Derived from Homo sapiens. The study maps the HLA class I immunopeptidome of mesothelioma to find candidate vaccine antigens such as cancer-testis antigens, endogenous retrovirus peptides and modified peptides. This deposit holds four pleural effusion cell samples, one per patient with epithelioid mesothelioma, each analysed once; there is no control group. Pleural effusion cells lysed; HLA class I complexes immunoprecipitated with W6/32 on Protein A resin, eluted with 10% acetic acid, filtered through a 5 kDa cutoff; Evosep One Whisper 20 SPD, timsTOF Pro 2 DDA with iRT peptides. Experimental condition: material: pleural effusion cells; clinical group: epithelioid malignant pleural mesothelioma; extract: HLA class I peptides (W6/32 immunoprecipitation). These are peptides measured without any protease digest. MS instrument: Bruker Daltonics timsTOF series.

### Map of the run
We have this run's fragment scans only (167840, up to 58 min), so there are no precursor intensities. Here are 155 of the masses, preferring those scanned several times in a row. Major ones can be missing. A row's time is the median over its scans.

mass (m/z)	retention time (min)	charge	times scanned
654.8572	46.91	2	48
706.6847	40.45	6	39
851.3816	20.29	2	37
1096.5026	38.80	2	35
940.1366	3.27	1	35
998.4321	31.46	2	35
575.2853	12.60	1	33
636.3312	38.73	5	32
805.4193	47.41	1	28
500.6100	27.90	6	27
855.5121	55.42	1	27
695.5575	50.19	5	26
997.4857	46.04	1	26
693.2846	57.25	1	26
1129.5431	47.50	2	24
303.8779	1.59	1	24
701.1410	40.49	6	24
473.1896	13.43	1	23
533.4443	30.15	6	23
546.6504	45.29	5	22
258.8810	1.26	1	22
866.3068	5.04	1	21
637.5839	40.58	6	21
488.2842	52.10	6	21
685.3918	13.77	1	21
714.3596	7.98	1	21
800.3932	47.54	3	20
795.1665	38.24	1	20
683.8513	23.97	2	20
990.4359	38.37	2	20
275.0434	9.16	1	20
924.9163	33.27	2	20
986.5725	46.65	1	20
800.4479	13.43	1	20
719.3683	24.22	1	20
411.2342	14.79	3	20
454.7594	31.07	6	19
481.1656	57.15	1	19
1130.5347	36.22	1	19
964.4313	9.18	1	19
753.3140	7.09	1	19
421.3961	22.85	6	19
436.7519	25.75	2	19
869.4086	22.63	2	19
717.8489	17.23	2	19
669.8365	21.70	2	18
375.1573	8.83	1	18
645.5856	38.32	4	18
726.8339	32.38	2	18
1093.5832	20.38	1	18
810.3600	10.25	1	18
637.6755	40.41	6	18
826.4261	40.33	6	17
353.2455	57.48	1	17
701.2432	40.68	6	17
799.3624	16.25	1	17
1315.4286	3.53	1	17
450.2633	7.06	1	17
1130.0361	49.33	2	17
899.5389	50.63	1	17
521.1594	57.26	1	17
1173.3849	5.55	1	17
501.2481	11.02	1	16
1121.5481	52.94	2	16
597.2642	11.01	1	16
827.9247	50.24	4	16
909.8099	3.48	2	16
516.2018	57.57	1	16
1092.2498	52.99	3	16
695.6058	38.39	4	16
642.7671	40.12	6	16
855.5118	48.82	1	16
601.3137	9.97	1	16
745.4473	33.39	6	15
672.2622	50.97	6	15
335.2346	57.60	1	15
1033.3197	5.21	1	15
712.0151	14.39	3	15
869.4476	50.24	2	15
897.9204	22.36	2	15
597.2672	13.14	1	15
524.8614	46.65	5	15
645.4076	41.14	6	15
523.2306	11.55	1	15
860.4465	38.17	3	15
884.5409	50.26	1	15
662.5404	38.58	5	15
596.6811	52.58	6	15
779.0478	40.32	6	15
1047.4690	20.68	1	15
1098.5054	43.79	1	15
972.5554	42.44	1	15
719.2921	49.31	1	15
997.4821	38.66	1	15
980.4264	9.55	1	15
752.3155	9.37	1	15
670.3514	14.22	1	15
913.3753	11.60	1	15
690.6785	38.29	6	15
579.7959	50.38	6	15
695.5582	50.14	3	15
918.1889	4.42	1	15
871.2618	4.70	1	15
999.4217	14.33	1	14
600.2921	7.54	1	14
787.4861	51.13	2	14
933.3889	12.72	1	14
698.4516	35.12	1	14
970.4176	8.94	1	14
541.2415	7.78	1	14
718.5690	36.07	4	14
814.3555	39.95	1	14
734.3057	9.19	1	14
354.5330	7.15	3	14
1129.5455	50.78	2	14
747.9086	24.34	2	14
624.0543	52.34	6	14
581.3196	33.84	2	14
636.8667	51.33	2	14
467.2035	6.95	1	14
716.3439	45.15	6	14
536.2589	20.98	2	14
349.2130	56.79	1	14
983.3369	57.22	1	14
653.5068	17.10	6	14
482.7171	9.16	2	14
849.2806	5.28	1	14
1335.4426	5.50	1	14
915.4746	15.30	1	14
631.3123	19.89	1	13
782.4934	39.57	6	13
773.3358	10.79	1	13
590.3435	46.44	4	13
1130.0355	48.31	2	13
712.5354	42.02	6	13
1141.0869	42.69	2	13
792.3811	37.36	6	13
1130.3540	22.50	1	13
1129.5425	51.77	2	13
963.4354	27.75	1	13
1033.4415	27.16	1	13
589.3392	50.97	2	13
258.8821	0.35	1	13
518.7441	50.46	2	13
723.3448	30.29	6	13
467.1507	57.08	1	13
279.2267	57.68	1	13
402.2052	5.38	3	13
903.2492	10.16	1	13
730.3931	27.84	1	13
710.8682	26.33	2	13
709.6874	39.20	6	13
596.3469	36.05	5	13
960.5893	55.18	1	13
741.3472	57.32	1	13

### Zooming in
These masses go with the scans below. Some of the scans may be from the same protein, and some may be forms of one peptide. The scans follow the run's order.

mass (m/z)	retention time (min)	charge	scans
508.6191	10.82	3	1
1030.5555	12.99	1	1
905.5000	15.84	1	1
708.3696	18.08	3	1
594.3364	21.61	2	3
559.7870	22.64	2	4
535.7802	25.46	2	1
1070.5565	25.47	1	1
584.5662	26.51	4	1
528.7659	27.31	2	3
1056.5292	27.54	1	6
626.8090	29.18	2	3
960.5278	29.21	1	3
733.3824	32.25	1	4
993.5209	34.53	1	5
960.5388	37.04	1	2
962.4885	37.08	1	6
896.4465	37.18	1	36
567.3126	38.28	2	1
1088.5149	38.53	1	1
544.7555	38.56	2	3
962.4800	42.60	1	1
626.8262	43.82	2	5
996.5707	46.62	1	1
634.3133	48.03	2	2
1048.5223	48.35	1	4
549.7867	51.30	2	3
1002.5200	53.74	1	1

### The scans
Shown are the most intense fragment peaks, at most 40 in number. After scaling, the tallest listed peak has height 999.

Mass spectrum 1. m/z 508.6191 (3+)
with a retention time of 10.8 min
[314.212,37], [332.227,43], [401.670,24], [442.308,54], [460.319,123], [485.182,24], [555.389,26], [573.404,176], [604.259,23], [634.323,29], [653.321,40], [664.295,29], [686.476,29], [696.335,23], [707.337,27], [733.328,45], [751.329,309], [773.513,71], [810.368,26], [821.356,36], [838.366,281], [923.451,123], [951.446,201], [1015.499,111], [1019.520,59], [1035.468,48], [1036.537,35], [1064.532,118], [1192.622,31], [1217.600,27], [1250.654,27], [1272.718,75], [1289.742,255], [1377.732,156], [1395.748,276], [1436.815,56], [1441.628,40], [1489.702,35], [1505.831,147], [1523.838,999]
Candidate: SFTRGSDSLIKGKK
Estimated confidence: very strong
Next best: none
Fragment assignments: y3-H2O = 314.21, y3 = 332.23, y4-H2O = 442.31, y4 = 460.32, y5 = 573.40, y6 = 686.48, b7-H2O = 733.33, b7 = 751.33, y7 = 773.51, a8 = 810.37, b8 = 838.37, a9 = 923.45, b9 = 951.45, a10 = 1036.54, b10 = 1064.53, b11 = 1192.62, y12-NH3 = 1272.72, y12 = 1289.74, b13 = 1377.73, y13 = 1436.82, precursor = 1523.84

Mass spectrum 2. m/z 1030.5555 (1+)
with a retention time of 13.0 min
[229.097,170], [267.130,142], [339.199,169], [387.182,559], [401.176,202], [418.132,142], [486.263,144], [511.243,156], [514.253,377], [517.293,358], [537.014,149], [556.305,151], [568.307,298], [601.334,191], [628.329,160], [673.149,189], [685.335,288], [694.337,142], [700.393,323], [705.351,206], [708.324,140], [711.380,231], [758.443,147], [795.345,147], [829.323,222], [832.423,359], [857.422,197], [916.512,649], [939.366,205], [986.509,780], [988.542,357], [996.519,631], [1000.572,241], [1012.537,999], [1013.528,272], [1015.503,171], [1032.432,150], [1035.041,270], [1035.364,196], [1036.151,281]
Candidate: NASQLITQR
Estimated confidence: strong
Next best: none
Fragment assignments: b4 = 401.18, a5 = 486.26, b5 = 514.25, y4 = 517.29, b7-NH3 = 711.38, y6 = 758.44, y8 = 916.51, precursor-H2O = 1012.54, precursor-NH3 = 1013.53

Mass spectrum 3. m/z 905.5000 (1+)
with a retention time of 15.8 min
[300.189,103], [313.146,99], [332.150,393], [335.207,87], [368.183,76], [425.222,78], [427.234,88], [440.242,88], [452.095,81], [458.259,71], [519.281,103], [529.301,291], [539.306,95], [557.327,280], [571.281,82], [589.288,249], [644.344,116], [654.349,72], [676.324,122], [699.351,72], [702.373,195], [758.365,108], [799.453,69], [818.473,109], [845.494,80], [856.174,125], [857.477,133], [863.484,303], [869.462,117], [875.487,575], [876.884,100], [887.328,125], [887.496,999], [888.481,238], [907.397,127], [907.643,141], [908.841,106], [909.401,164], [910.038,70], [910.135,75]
Candidate: SVISGISSR
Estimated confidence: very strong
Next best: none
Fragment assignments: b3 = 300.19, y5 = 519.28, b6-H2O = 539.31, b6 = 557.33, y6-NH3 = 589.29, b7 = 644.34, y7-NH3 = 702.37, y8 = 818.47, precursor-H2O = 887.50, precursor-NH3 = 888.48

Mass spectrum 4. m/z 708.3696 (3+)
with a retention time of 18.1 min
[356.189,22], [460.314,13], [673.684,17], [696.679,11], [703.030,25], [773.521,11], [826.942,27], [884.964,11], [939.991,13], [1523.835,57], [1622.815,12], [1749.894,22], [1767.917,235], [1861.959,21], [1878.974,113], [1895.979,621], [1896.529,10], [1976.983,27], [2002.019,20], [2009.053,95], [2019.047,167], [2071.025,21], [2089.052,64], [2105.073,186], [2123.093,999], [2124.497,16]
Compared with scan 1, this peptide measures about 599.25 Da heavier. Shared peaks include scan 1's y4 and y7. Shifted by that mass: that scan's b13 to 1976.98 (b18 here).
Candidate: NLQDESFTRGSDSLIKGKK
Estimated confidence: strong
Next best: none
Fragment assignments: b3 = 356.19, y4 = 460.31, y7 = 773.52, y15++ = 826.94, y17-NH3++ = 939.99, y14 = 1523.84, y16-H2O = 1749.89, y16 = 1767.92, y17-NH3 = 1878.97, y17 = 1895.98, b18 = 1976.98, y18 = 2009.05, precursor = 2123.09

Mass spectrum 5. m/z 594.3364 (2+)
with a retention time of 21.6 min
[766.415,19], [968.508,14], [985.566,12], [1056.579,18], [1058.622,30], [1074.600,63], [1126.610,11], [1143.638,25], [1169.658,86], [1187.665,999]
Candidate: ERERLVTTAL
Estimated confidence: strong
Next best: none
Fragment assignments: b6-NH3 = 766.42, b8-NH3 = 968.51, b8 = 985.57, b9 = 1056.58, y9 = 1058.62, precursor = 1187.67

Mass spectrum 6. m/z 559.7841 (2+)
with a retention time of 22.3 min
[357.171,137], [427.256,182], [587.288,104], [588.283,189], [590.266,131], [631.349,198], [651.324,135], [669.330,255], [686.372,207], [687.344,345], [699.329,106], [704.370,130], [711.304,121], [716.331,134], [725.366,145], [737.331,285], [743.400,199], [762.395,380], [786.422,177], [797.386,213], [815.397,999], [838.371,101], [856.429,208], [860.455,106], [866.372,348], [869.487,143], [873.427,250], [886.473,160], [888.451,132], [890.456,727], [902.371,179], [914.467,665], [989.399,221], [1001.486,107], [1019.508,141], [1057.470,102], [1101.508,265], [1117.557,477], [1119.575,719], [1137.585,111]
Candidate: VEQMKAQVW
Estimated confidence: very strong
Next best: none
Fragment assignments: b3 = 357.17, KAQV internal = 427.26, y5 = 631.35, b6-H2O = 669.33, b6 = 687.34, y6 = 762.40, b7-H2O = 797.39, b7 = 815.40, y7-NH3 = 873.43, a8 = 886.47, y7 = 890.46, b8 = 914.47, y8-H2O = 1001.49, y8 = 1019.51

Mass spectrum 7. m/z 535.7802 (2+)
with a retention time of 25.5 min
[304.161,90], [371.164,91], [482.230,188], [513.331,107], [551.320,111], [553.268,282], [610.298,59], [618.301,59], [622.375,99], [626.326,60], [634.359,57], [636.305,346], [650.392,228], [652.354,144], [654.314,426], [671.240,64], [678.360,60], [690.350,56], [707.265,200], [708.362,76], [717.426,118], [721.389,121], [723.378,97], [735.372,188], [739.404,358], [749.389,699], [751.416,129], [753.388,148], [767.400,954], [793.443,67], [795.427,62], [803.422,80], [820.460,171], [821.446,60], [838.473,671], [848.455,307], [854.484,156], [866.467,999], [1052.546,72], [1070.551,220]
Candidate: DTHKATLVW
Estimated confidence: very strong
Next best: none
Fragment assignments: y2 = 304.16, b4 = 482.23, b5 = 553.27, a6 = 626.33, b6-H2O = 636.31, b6 = 654.31, y6 = 717.43, a7 = 739.40, b7-H2O = 749.39, b7 = 767.40, a8 = 838.47, b8-H2O = 848.46, y7 = 854.48, b8 = 866.47, precursor = 1070.55

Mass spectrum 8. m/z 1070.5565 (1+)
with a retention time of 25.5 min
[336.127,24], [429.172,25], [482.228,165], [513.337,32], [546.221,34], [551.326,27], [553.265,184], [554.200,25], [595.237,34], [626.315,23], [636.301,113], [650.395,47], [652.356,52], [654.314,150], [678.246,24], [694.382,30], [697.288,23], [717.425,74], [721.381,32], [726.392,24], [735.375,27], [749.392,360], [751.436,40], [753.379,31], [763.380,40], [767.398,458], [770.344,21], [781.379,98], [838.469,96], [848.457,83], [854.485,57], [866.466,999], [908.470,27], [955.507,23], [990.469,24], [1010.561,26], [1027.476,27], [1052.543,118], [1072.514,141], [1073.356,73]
The same neutral mass as scan 7, at another charge and at about the same time. Shared peaks include that scan's b4, b5, b6, b7, b8, y6 and y7.
Candidate: DTHKATLVW
Estimated confidence: very strong
Next best: none
Fragment assignments: b4 = 482.23, b5 = 553.27, a6 = 626.32, b6-H2O = 636.30, b6 = 654.31, y6 = 717.43, b7-H2O = 749.39, b7 = 767.40, a8 = 838.47, b8-H2O = 848.46, y7 = 854.49, b8 = 866.47, y8 = 955.51, precursor-H2O = 1052.54

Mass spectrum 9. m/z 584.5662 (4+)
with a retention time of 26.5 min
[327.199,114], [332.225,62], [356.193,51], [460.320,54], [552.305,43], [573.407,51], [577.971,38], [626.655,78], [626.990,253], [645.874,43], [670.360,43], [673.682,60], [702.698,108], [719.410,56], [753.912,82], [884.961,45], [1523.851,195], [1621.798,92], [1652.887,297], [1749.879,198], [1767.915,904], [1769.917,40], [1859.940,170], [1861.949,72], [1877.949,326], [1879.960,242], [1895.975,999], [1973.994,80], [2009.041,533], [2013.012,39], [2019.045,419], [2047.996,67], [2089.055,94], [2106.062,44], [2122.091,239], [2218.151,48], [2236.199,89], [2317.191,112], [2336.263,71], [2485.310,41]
Against scan 4, the neutral mass is about 212.15 Da heavier. Shared peaks include scan 4's y4, y14, y16, y17 and y18.
Candidate: VLNLQDESFTRGSDSLIKGKK
Estimated confidence: strong
Next best: none
Fragment assignments: b3 = 327.20, y3 = 332.23, NLQ internal = 356.19, y4 = 460.32, y5 = 573.41, y18+++ = 670.36, y14-NH3++ = 753.91, y14 = 1523.85, y15 = 1652.89, y16-H2O = 1749.88, y16 = 1767.92, y17-H2O = 1877.95, y17 = 1895.98, y18 = 2009.04, y19-NH3 = 2106.06, y20-H2O = 2218.15, y20 = 2236.20

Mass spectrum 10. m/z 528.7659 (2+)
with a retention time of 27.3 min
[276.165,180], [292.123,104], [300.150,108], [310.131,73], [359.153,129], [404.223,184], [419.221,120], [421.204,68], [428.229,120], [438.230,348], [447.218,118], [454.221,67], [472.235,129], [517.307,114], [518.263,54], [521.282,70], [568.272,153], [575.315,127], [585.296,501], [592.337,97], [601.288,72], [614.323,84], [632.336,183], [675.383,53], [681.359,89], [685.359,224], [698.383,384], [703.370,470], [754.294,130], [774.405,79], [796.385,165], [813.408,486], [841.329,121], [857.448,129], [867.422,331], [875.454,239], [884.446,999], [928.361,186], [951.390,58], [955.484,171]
Candidate: TAADIFKQY
Estimated confidence: very strong
Next best: none
Fragment assignments: FK internal = 276.17, y2-H2O = 292.12, ADI internal = 300.15, y2 = 310.13, b4 = 359.15, FKQ internal = 404.22, y3-NH3 = 421.20, y3 = 438.23, ADIF internal = 447.22, b5-H2O = 454.22, b5 = 472.24, IFKQ internal = 517.31, y4-NH3 = 568.27, y4 = 585.30, b6-H2O = 601.29, y5-NH3 = 681.36, y5 = 698.38, y6-NH3 = 796.39, y6 = 813.41, b8-H2O = 857.45, y7-NH3 = 867.42, b8 = 875.45, y7 = 884.45, y8 = 955.48

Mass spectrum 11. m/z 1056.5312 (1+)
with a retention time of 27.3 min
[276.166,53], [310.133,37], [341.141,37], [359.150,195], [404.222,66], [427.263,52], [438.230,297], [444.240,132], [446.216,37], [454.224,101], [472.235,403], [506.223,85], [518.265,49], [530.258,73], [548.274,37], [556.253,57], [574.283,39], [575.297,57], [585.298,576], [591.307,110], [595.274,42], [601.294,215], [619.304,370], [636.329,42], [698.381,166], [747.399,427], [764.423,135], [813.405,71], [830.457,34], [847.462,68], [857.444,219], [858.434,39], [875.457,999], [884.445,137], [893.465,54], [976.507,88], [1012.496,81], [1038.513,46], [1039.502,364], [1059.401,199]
Same neutral mass as scan 10, at another charge and at about the same time. Recurring here: scan 10's b5, b8, y2, y3, y4, y5, y6 and y7.
Candidate: TAADIFKQY
Estimated confidence: very strong
Next best: none
Fragment assignments: FK internal = 276.17, y2 = 310.13, b4-H2O = 341.14, b4 = 359.15, FKQ internal = 404.22, y3 = 438.23, a5 = 444.24, b5-H2O = 454.22, b5 = 472.24, y4 = 585.30, a6 = 591.31, b6-H2O = 601.29, b6 = 619.30, y5 = 698.38, b7 = 747.40, y6 = 813.41, a8 = 847.46, b8-H2O = 857.44, b8-NH3 = 858.43, b8 = 875.46, y7 = 884.45, precursor-H2O = 1038.51, precursor-NH3 = 1039.50

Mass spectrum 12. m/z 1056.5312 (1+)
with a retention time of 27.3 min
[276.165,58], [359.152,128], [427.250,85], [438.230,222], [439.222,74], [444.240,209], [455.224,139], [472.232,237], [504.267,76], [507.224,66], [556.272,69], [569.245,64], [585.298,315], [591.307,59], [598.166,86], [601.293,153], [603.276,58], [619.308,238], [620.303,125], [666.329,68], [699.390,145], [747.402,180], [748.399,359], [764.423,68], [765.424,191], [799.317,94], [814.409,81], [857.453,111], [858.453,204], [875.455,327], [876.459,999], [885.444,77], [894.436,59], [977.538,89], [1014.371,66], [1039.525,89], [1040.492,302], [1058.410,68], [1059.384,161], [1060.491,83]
The same precursor as scan 11 and at about the same time. Recurring here: that scan's b4, b5, b6, b7, b8, y3 and y4.
Candidate: TAADIFKQY
Estimated confidence: very strong
Next best: none
Fragment assignments: b4 = 359.15, y3 = 438.23, a5 = 444.24, b5 = 472.23, y4 = 585.30, a6 = 591.31, b6-H2O = 601.29, b6 = 619.31, b6 M+1 = 620.30, b7 = 747.40, b8-H2O = 857.45, b8 = 875.46

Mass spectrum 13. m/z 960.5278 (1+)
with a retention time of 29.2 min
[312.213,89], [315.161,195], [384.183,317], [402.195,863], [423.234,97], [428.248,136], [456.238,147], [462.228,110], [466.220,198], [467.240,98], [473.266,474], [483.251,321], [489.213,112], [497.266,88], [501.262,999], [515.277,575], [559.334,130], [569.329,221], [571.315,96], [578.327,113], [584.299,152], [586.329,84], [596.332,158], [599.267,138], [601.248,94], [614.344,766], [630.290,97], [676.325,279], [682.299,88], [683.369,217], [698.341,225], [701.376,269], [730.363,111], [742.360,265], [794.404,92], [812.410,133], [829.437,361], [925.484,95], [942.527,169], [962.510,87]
Candidate: VSSQVISQL
Estimated confidence: strong
Next best: VAGSSVLQSL [very weak]
Fragment assignments (best match): SQV internal = 315.16, b4-H2O = 384.18, b4 = 402.20, SQVI internal = 428.25, a5 = 473.27, b5-H2O = 483.25, b5 = 501.26, y5 = 559.33, b6-H2O = 596.33, b6 = 614.34, b7-H2O = 683.37, b7 = 701.38, b8-NH3 = 812.41, b8 = 829.44

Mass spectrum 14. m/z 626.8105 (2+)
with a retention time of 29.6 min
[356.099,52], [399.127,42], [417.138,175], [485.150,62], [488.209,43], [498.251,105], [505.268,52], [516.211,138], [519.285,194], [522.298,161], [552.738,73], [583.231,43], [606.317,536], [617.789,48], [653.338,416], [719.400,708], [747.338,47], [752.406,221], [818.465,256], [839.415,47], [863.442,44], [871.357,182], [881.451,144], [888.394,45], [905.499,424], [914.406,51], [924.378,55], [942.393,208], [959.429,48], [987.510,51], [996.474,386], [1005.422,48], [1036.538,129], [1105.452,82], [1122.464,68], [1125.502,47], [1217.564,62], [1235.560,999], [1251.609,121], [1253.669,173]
Candidate: DTMSVISGISSR
Estimated confidence: very strong
Next best: none
Fragment assignments: b4-H2O = 417.14, b5-H2O = 516.21, y5 = 519.29, y6 = 606.32, y7 = 719.40, y8 = 818.47, y9 = 905.50, y10 = 1036.54
Probably mixed in: QEDEVMRAYL/2 at m/z 627.30, with y4 = 522.30, y5 = 653.34, y6 = 752.41, y7 = 881.45, b7 = 888.39, b8 = 959.43, y8 = 996.47, y9 = 1125.50

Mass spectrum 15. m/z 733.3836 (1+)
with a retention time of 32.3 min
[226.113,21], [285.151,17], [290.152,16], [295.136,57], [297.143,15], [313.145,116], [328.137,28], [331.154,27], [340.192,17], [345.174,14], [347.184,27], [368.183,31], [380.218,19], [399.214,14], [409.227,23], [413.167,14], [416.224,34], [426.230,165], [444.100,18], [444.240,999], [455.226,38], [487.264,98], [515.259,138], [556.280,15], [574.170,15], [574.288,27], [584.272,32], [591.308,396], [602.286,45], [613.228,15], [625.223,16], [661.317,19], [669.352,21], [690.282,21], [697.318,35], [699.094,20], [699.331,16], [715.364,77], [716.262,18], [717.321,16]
Candidate: AAFPGASL
Estimated confidence: moderate
Next best: AAFPQSL [very weak]
Fragment assignments (best match): PGA internal = 226.11, b3 = 290.15, PGAS internal = 313.15, y4 = 347.18, a5 = 416.22, b5-H2O = 426.23, b5 = 444.24, a6 = 487.26, b6 = 515.26, a7 = 574.29, b7-H2O = 584.27, y6 = 591.31, b7 = 602.29, precursor-H2O = 715.36

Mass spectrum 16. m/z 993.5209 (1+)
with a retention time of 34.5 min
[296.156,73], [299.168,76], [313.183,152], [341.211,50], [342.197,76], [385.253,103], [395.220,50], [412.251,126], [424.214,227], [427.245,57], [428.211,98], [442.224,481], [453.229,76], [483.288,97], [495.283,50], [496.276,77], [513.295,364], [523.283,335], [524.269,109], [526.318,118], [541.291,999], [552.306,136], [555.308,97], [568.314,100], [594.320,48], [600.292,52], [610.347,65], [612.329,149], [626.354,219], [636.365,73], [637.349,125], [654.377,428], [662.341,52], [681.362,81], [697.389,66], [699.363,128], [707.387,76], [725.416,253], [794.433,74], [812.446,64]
Candidate: EIAQVIASY
Estimated confidence: very strong
Next best: none
Fragment assignments: AQV internal = 299.17, IAQ internal = 313.18, QVI internal = 341.21, IAQV internal = 412.25, b4-H2O = 424.21, b4 = 442.22, y4 = 453.23, a5 = 513.30, b5-H2O = 523.28, b5-NH3 = 524.27, b5 = 541.29, y5 = 552.31, b6-H2O = 636.37, b6-NH3 = 637.35, b6 = 654.38, y6-H2O = 662.34, b7-H2O = 707.39, b7 = 725.42, b8-H2O = 794.43, b8 = 812.45

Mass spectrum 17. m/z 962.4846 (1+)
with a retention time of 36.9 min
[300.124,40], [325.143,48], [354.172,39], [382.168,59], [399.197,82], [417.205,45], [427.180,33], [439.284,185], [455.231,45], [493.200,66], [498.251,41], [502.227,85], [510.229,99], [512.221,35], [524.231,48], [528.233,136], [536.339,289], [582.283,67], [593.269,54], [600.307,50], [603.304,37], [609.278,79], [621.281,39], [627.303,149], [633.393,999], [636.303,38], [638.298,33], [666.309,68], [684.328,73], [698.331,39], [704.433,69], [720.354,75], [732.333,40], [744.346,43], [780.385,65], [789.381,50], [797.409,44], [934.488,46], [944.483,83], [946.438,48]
Candidate: EVNGQVGLF
Estimated confidence: very strong
Next best: none
Fragment assignments: b4-H2O = 382.17, VNGQ internal = 399.20, b5-H2O = 510.23, b5 = 528.23, y6-NH3 = 603.30, b6-H2O = 609.28, b6 = 627.30, b7-H2O = 666.31, b7 = 684.33, b8-NH3 = 780.39, b8 = 797.41, precursor-H2O = 944.48

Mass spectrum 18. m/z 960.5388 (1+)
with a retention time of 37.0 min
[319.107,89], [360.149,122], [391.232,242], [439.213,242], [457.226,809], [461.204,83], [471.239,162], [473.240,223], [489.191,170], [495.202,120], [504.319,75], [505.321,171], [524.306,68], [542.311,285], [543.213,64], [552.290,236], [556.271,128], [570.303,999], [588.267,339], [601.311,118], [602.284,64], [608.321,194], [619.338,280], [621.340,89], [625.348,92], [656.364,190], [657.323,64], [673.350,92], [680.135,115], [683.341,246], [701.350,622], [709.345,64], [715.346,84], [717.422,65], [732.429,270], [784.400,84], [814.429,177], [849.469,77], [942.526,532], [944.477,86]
Candidate: EVIDLMIK
Estimated confidence: very strong
Next best: none
Fragment assignments: y3 = 391.23, b4-H2O = 439.21, b4 = 457.23, IDLM internal = 473.24, y4 = 504.32, a5 = 542.31, b5-H2O = 552.29, b5 = 570.30, y5 = 619.34, a6 = 673.35, b6-H2O = 683.34, b6 = 701.35, y6 = 732.43, b7 = 814.43, precursor-H2O = 942.53

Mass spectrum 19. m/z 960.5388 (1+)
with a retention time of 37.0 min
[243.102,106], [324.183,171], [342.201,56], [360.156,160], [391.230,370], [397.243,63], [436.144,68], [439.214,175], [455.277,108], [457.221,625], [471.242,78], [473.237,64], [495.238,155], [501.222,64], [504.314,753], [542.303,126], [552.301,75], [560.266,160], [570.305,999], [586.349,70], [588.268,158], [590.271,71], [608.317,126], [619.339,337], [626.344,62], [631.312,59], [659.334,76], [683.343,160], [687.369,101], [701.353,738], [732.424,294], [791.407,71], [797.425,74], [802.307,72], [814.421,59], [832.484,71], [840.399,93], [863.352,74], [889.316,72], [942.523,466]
Same precursor as scan 18 and at about the same time. Recurring here: that scan's b4, b5, b6, b7, y3, y4, y5 and y6.
Candidate: EVIDLMIK
Estimated confidence: very strong
Next best: none
Fragment assignments: b3 = 342.20, DLM internal = 360.16, y3 = 391.23, b4-H2O = 439.21, b4 = 457.22, IDLM internal = 473.24, y4 = 504.31, a5 = 542.30, b5-H2O = 552.30, b5 = 570.31, y5 = 619.34, b6-H2O = 683.34, b6 = 701.35, y6 = 732.42, b7 = 814.42, precursor-H2O = 942.52

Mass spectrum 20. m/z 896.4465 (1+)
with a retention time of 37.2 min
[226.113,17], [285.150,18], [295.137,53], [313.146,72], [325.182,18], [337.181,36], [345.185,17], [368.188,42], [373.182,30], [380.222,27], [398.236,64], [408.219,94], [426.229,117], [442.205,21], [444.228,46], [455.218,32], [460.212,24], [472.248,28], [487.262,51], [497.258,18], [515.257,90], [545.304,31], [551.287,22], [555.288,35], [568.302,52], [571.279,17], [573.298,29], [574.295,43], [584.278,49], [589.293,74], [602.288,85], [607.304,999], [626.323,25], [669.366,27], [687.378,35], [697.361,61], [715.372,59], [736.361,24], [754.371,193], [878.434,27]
Candidate: AAFPGASLY
Estimated confidence: very strong
Next best: none
Fragment assignments: PGA internal = 226.11, PGAS internal = 313.15, AFPG internal = 373.18, PGASL internal = 426.23, a6 = 487.26, b6 = 515.26, a7 = 574.30, b7-H2O = 584.28, y6-H2O = 589.29, b7 = 602.29, y6 = 607.30, a8 = 687.38, b8-H2O = 697.36, b8 = 715.37, y7-H2O = 736.36, y7 = 754.37, precursor-H2O = 878.43

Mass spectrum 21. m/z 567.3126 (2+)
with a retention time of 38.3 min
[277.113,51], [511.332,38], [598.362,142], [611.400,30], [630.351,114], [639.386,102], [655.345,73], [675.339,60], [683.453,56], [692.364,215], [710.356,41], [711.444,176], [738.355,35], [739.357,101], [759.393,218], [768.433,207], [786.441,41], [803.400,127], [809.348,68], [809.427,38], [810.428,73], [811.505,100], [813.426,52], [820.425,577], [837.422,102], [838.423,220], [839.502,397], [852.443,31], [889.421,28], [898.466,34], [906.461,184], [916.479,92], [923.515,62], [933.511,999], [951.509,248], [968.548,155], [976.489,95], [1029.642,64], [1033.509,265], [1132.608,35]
Candidate: SIIQRIQEF
Estimated confidence: very strong
Next best: none
Fragment assignments: y2-H2O = 277.11, IIQR internal = 511.33, b5 = 598.36, y5-NH3 = 675.34, a6 = 683.45, y5 = 692.36, b6 = 711.44, y6-NH3 = 803.40, a7 = 811.51, y6 = 820.43, b7 = 839.50, y7-NH3 = 916.48, y7 = 933.51, b8-NH3 = 951.51, b8 = 968.55

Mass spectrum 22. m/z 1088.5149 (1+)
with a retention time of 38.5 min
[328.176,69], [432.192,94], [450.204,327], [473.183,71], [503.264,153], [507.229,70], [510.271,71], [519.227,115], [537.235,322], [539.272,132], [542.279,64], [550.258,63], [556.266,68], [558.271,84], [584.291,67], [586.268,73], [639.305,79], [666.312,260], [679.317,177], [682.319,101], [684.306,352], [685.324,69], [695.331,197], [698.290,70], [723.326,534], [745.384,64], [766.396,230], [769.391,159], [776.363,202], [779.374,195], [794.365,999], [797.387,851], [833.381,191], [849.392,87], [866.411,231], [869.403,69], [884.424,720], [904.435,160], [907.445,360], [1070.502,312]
Candidate: SPAGHSFLSW
Estimated confidence: very strong
Next best: none
Fragment assignments: b5-H2O = 432.19, b5 = 450.20, b6-H2O = 519.23, b6 = 537.24, y5 = 639.31, b7 = 684.31, a8 = 769.39, y6 = 776.36, b8-H2O = 779.37, b8 = 797.39, y7 = 833.38, b9-H2O = 866.41, b9 = 884.42, y8 = 904.44, precursor-H2O = 1070.50

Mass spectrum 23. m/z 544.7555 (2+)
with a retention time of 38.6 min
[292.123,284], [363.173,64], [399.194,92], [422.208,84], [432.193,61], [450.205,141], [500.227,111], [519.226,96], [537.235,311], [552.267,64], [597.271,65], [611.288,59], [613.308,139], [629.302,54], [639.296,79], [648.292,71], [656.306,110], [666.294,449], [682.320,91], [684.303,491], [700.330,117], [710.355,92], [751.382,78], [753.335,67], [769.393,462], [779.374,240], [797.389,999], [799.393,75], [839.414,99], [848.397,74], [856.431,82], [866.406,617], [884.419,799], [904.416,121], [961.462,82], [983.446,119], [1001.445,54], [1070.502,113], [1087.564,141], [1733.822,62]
The same neutral mass as scan 22, at another charge and at about the same time. Recurring here: scan 22's b5, b6, b7, b8, b9, y5 and y8.
Candidate: SPAGHSFLSW
Estimated confidence: very strong
Next best: none
Fragment assignments: y2 = 292.12, PAGH internal = 363.17, b8++ = 399.19, a5 = 422.21, b5-H2O = 432.19, b5 = 450.21, b6-H2O = 519.23, b6 = 537.24, y4 = 552.27, PAGHSF internal = 597.27, y5 = 639.30, a7 = 656.31, b7-H2O = 666.29, b7 = 684.30, a8 = 769.39, b8-H2O = 779.37, b8 = 797.39, b9-H2O = 866.41, b9 = 884.42, y8 = 904.42, y9-H2O = 983.45, y9 = 1001.45

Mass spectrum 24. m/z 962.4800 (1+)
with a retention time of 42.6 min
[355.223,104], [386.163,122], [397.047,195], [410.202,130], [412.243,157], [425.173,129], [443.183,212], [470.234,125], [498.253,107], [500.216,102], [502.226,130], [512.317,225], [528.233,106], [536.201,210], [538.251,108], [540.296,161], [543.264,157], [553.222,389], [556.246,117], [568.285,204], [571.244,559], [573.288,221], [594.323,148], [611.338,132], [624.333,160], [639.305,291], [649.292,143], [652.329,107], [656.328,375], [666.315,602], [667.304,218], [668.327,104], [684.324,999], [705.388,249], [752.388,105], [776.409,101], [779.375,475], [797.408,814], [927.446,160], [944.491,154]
Candidate: GEAGAGQLLF
Estimated confidence: very strong
Next best: none
Fragment assignments: b5 = 386.16, b6-H2O = 425.17, b6 = 443.18, b7 = 571.24, a8 = 656.33, b8-H2O = 666.32, b8-NH3 = 667.30, b8 = 684.32, y7 = 705.39, b9 = 797.41

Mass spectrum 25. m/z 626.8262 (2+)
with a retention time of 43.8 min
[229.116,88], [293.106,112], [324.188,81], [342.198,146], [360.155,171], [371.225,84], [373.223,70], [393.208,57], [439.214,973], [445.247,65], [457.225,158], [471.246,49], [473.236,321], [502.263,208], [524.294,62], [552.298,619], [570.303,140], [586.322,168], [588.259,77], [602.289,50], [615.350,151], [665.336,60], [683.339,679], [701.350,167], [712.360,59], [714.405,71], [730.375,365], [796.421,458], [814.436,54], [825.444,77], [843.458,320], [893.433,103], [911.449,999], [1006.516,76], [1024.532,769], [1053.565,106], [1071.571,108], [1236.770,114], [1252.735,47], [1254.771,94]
Against scan 18, this peptide measures about 292.11 Da heavier. Shared peaks include scan 18's b4, b5, b6 and b7. Shifted by that mass: scan 18's y3 to 683.34 (y5 here), y4 to 796.42 (y6 here), y5 to 911.45 (y7 here), y6 to 1024.53 (y8 here).
Candidate: EVIDLMIKEY
Estimated confidence: very strong
Next best: none
Fragment assignments: b2 = 229.12, y2-H2O = 293.11, b3-H2O = 324.19, b3 = 342.20, DLM internal = 360.16, IKE internal = 371.23, MIK internal = 373.22, y3 = 439.21, b4 = 457.23, IDLM internal = 473.24, MIKE internal = 502.26, y4 = 552.30, b5 = 570.30, y5-H2O = 665.34, y5 = 683.34, b6 = 701.35, y6 = 796.42, b7 = 814.44, y7-H2O = 893.43, y7 = 911.45, y8-H2O = 1006.52, y8 = 1024.53, b9-H2O = 1053.57, b9 = 1071.57

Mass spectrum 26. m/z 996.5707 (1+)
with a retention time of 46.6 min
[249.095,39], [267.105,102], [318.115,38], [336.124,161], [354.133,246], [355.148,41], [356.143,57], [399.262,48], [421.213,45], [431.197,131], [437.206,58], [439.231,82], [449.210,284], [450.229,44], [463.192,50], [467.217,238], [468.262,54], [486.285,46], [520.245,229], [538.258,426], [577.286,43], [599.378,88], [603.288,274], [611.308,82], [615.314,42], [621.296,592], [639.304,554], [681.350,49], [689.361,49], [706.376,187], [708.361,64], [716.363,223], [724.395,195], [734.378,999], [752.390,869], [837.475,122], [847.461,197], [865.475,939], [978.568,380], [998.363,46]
Candidate: EHSIATLLL
Estimated confidence: very strong
Next best: none
Fragment assignments: b2 = 267.11, b3 = 354.13, IATL internal = 399.26, a4 = 439.23, b4-H2O = 449.21, b4 = 467.22, b5-H2O = 520.25, b5 = 538.26, a6 = 611.31, b6-H2O = 621.30, b6 = 639.30, a7 = 724.40, b7-H2O = 734.38, b7 = 752.39, a8 = 837.48, b8-H2O = 847.46, b8 = 865.48, precursor-H2O = 978.57

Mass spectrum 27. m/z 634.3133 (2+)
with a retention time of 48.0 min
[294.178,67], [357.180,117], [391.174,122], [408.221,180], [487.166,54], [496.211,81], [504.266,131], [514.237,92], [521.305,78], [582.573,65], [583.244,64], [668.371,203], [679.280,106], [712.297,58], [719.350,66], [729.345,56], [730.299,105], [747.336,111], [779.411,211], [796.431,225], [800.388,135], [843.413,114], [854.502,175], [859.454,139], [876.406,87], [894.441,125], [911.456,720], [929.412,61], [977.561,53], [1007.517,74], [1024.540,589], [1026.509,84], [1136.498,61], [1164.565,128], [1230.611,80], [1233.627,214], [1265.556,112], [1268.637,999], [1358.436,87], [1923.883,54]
Candidate: NELDQFINKF
Estimated confidence: very strong
Next best: none
Fragment assignments: y2 = 294.18, LDQ internal = 357.18, y3 = 408.22, y4 = 521.31, y5 = 668.37, b6-NH3 = 730.30, y6-NH3 = 779.41, y6 = 796.43, y7 = 911.46, y8-NH3 = 1007.52, y8 = 1024.54

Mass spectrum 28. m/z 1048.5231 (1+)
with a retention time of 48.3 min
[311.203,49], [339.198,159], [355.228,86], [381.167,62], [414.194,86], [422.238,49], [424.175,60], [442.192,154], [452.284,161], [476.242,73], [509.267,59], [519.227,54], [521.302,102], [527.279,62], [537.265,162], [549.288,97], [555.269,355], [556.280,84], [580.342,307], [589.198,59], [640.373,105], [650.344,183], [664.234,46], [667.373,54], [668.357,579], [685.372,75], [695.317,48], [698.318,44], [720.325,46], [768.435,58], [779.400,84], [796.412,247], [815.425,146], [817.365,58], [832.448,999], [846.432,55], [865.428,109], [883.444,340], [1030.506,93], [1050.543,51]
Candidate: DTPGAILQSF
Estimated confidence: very strong
Next best: none
Fragment assignments: PGAI internal = 339.20, ILQ internal = 355.23, y3 = 381.17, a5 = 414.19, b5-H2O = 424.18, b5 = 442.19, PGAIL internal = 452.28, y4-H2O = 476.24, a6 = 527.28, b6-H2O = 537.27, b6 = 555.27, b6 M+1 = 556.28, PGAILQ internal = 580.34, b7-H2O = 650.34, b7 = 668.36, b8-NH3 = 779.40, b8 = 796.41, y8-NH3 = 815.43, y8 = 832.45, b9-H2O = 865.43, b9 = 883.44, precursor-H2O = 1030.51

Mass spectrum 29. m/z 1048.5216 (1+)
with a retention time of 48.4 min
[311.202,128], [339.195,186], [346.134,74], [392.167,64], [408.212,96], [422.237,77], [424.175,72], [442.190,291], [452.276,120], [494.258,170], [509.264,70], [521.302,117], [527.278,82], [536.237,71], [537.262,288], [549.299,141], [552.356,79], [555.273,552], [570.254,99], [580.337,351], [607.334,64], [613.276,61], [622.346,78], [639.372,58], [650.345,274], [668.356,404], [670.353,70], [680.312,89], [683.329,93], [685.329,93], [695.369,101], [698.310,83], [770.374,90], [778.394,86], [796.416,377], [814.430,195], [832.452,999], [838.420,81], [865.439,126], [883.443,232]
The same precursor as scan 28 and at about the same time. Recurring here: scan 28's b5, b6, b7, b8, b9 and y8.
Candidate: DTPGAILQSF
Estimated confidence: very strong
Next best: none
Fragment assignments: PGAI internal = 339.20, b5-H2O = 424.18, b5 = 442.19, PGAIL internal = 452.28, y4 = 494.26, a6 = 527.28, b6-H2O = 537.26, b6 = 555.27, PGAILQ internal = 580.34, y5 = 607.33, b7-H2O = 650.35, b7 = 668.36, b8-H2O = 778.39, b8 = 796.42, y8-H2O = 814.43, y8 = 832.45, b9-H2O = 865.44, b9 = 883.44

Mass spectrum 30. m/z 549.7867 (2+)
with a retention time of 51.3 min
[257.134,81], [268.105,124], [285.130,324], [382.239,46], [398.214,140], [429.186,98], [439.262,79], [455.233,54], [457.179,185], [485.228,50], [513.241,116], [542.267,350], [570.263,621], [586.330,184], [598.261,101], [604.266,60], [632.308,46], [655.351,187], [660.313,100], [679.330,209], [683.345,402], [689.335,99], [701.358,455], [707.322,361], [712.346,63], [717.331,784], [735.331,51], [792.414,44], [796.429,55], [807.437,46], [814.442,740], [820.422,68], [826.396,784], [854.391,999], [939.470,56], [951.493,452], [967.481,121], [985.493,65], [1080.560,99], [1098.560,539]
Candidate: FHIDFGHIL
Estimated confidence: very strong
Next best: none
Fragment assignments: b2 = 285.13, y3 = 382.24, b3 = 398.21, y4 = 439.26, FGHI internal = 455.23, DFGH internal = 457.18, b4 = 513.24, y5 = 586.33, a5 = 632.31, b5 = 660.31, y6-H2O = 683.35, a6 = 689.34, y6 = 701.36, b6 = 717.33, y7-H2O = 796.43, y7 = 814.44, a7 = 826.40, b7 = 854.39, a8 = 939.47, y8 = 951.49, b8 = 967.48, precursor = 1098.56

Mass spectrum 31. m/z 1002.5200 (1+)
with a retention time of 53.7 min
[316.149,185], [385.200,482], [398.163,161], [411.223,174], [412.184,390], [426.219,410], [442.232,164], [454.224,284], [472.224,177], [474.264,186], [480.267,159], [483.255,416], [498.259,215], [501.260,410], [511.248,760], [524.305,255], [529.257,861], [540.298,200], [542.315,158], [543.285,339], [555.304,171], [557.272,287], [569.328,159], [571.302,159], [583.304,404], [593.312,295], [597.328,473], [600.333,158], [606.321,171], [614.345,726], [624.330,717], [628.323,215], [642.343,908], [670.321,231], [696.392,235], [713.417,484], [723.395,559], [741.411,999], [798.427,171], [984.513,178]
Candidate: GSLDGVLVGW
Estimated confidence: strong
Next best: none
Fragment assignments: SLD internal = 316.15, LDGV internal = 385.20, b5-H2O = 412.18, y4 = 474.26, a6 = 501.26, b6-H2O = 511.25, b6 = 529.26, a7 = 614.35, b7-H2O = 624.33, b7 = 642.34, a8 = 713.42, b8-H2O = 723.40, b8 = 741.41, b9 = 798.43, precursor-H2O = 984.51

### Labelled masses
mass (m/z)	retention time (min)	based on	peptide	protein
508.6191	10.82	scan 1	SFTRGSDSLIKGKK	PHB2
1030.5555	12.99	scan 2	NASQLITQR	PHB2
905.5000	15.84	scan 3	SVISGISSR	STAG2
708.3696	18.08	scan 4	NLQDESFTRGSDSLIKGKK	PHB2
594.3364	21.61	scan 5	ERERLVTTAL	CCPG1
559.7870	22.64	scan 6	VEQMKAQVW	PIK3CG
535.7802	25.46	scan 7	DTHKATLVW	TRERF1
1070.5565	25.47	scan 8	DTHKATLVW	TRERF1
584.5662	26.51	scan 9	VLNLQDESFTRGSDSLIKGKK	PHB2
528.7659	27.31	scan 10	TAADIFKQY	STAG2
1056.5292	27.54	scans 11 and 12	TAADIFKQY	STAG2
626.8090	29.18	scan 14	DTMSVISGISSR	STAG2
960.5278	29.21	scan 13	VSSQVISQL	PIK3CG
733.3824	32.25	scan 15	AAFPGASL (uncertain)	DAZAP2, if the peptide is right
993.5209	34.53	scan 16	EIAQVIASY	ITSN1
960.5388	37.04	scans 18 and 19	EVIDLMIK	PHF10
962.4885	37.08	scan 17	EVNGQVGLF	ITSN1
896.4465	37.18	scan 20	AAFPGASLY	DAZAP2
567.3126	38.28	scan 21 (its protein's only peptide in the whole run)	SIIQRIQEF	NUBP1 (rests on one peptide)
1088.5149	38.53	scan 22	SPAGHSFLSW	SMPD4
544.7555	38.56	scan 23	SPAGHSFLSW	SMPD4
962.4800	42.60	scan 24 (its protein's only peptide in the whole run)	GEAGAGQLLF	WIPI2 (rests on one peptide)
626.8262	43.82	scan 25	EVIDLMIKEY	PHF10
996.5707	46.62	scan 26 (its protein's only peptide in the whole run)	EHSIATLLL	NUDCD1 (rests on one peptide)
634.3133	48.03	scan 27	NELDQFINKF	CCPG1
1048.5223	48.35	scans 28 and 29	DTPGAILQSF	PIK3CG
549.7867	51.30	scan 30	FHIDFGHIL	PIK3CG (or a close relative)
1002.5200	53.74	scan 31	GSLDGVLVGW	SMPD4

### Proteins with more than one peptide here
- Scans 1, 2, 4 and 9: 4 peptides of Prohibitin-2 (PHB2, Q99623). These scans cover residues 149-157 and 279-299 of its 299 residues.
- Scans 3, 10, 11, 12 and 14: 3 peptides of Cohesin subunit SA-2 (STAG2, Q8N3U4). These scans cover residues 881-889 and 1055-1066 of its 1231 residues.
- Scans 5 and 27: 2 peptides of Cell cycle progression protein 1 (CCPG1, Q9ULG6). These scans cover residues 387-396 and 675-684 of its 757 residues.
- Scans 6, 13, 28, 29 and 30: 4 peptides of Phosphatidylinositol 4,5-bisphosphate 3-kinase catalytic subunit gamma isoform (PIK3CG, P48736). These scans cover residues 67-75, 239-248, 759-767 and 961-969 of its 1102 residues. 1 of the peptides could also come from a close relative.
- Scans 16 and 17: 2 peptides of Intersectin-1 (ITSN1, Q15811). These scans cover residues 1077-1085 and 1196-1204 of its 1721 residues.
- Scans 18, 19 and 25: 2 peptides of PHD finger protein 10 (PHF10, Q8WUB8). These scans cover residues 145-154 of its 498 residues.
- Scans 22, 23 and 31: 2 peptides of Sphingomyelin phosphodiesterase 4 (SMPD4, Q9NXE4). These scans cover residues 96-105 and 617-626 of its 866 residues.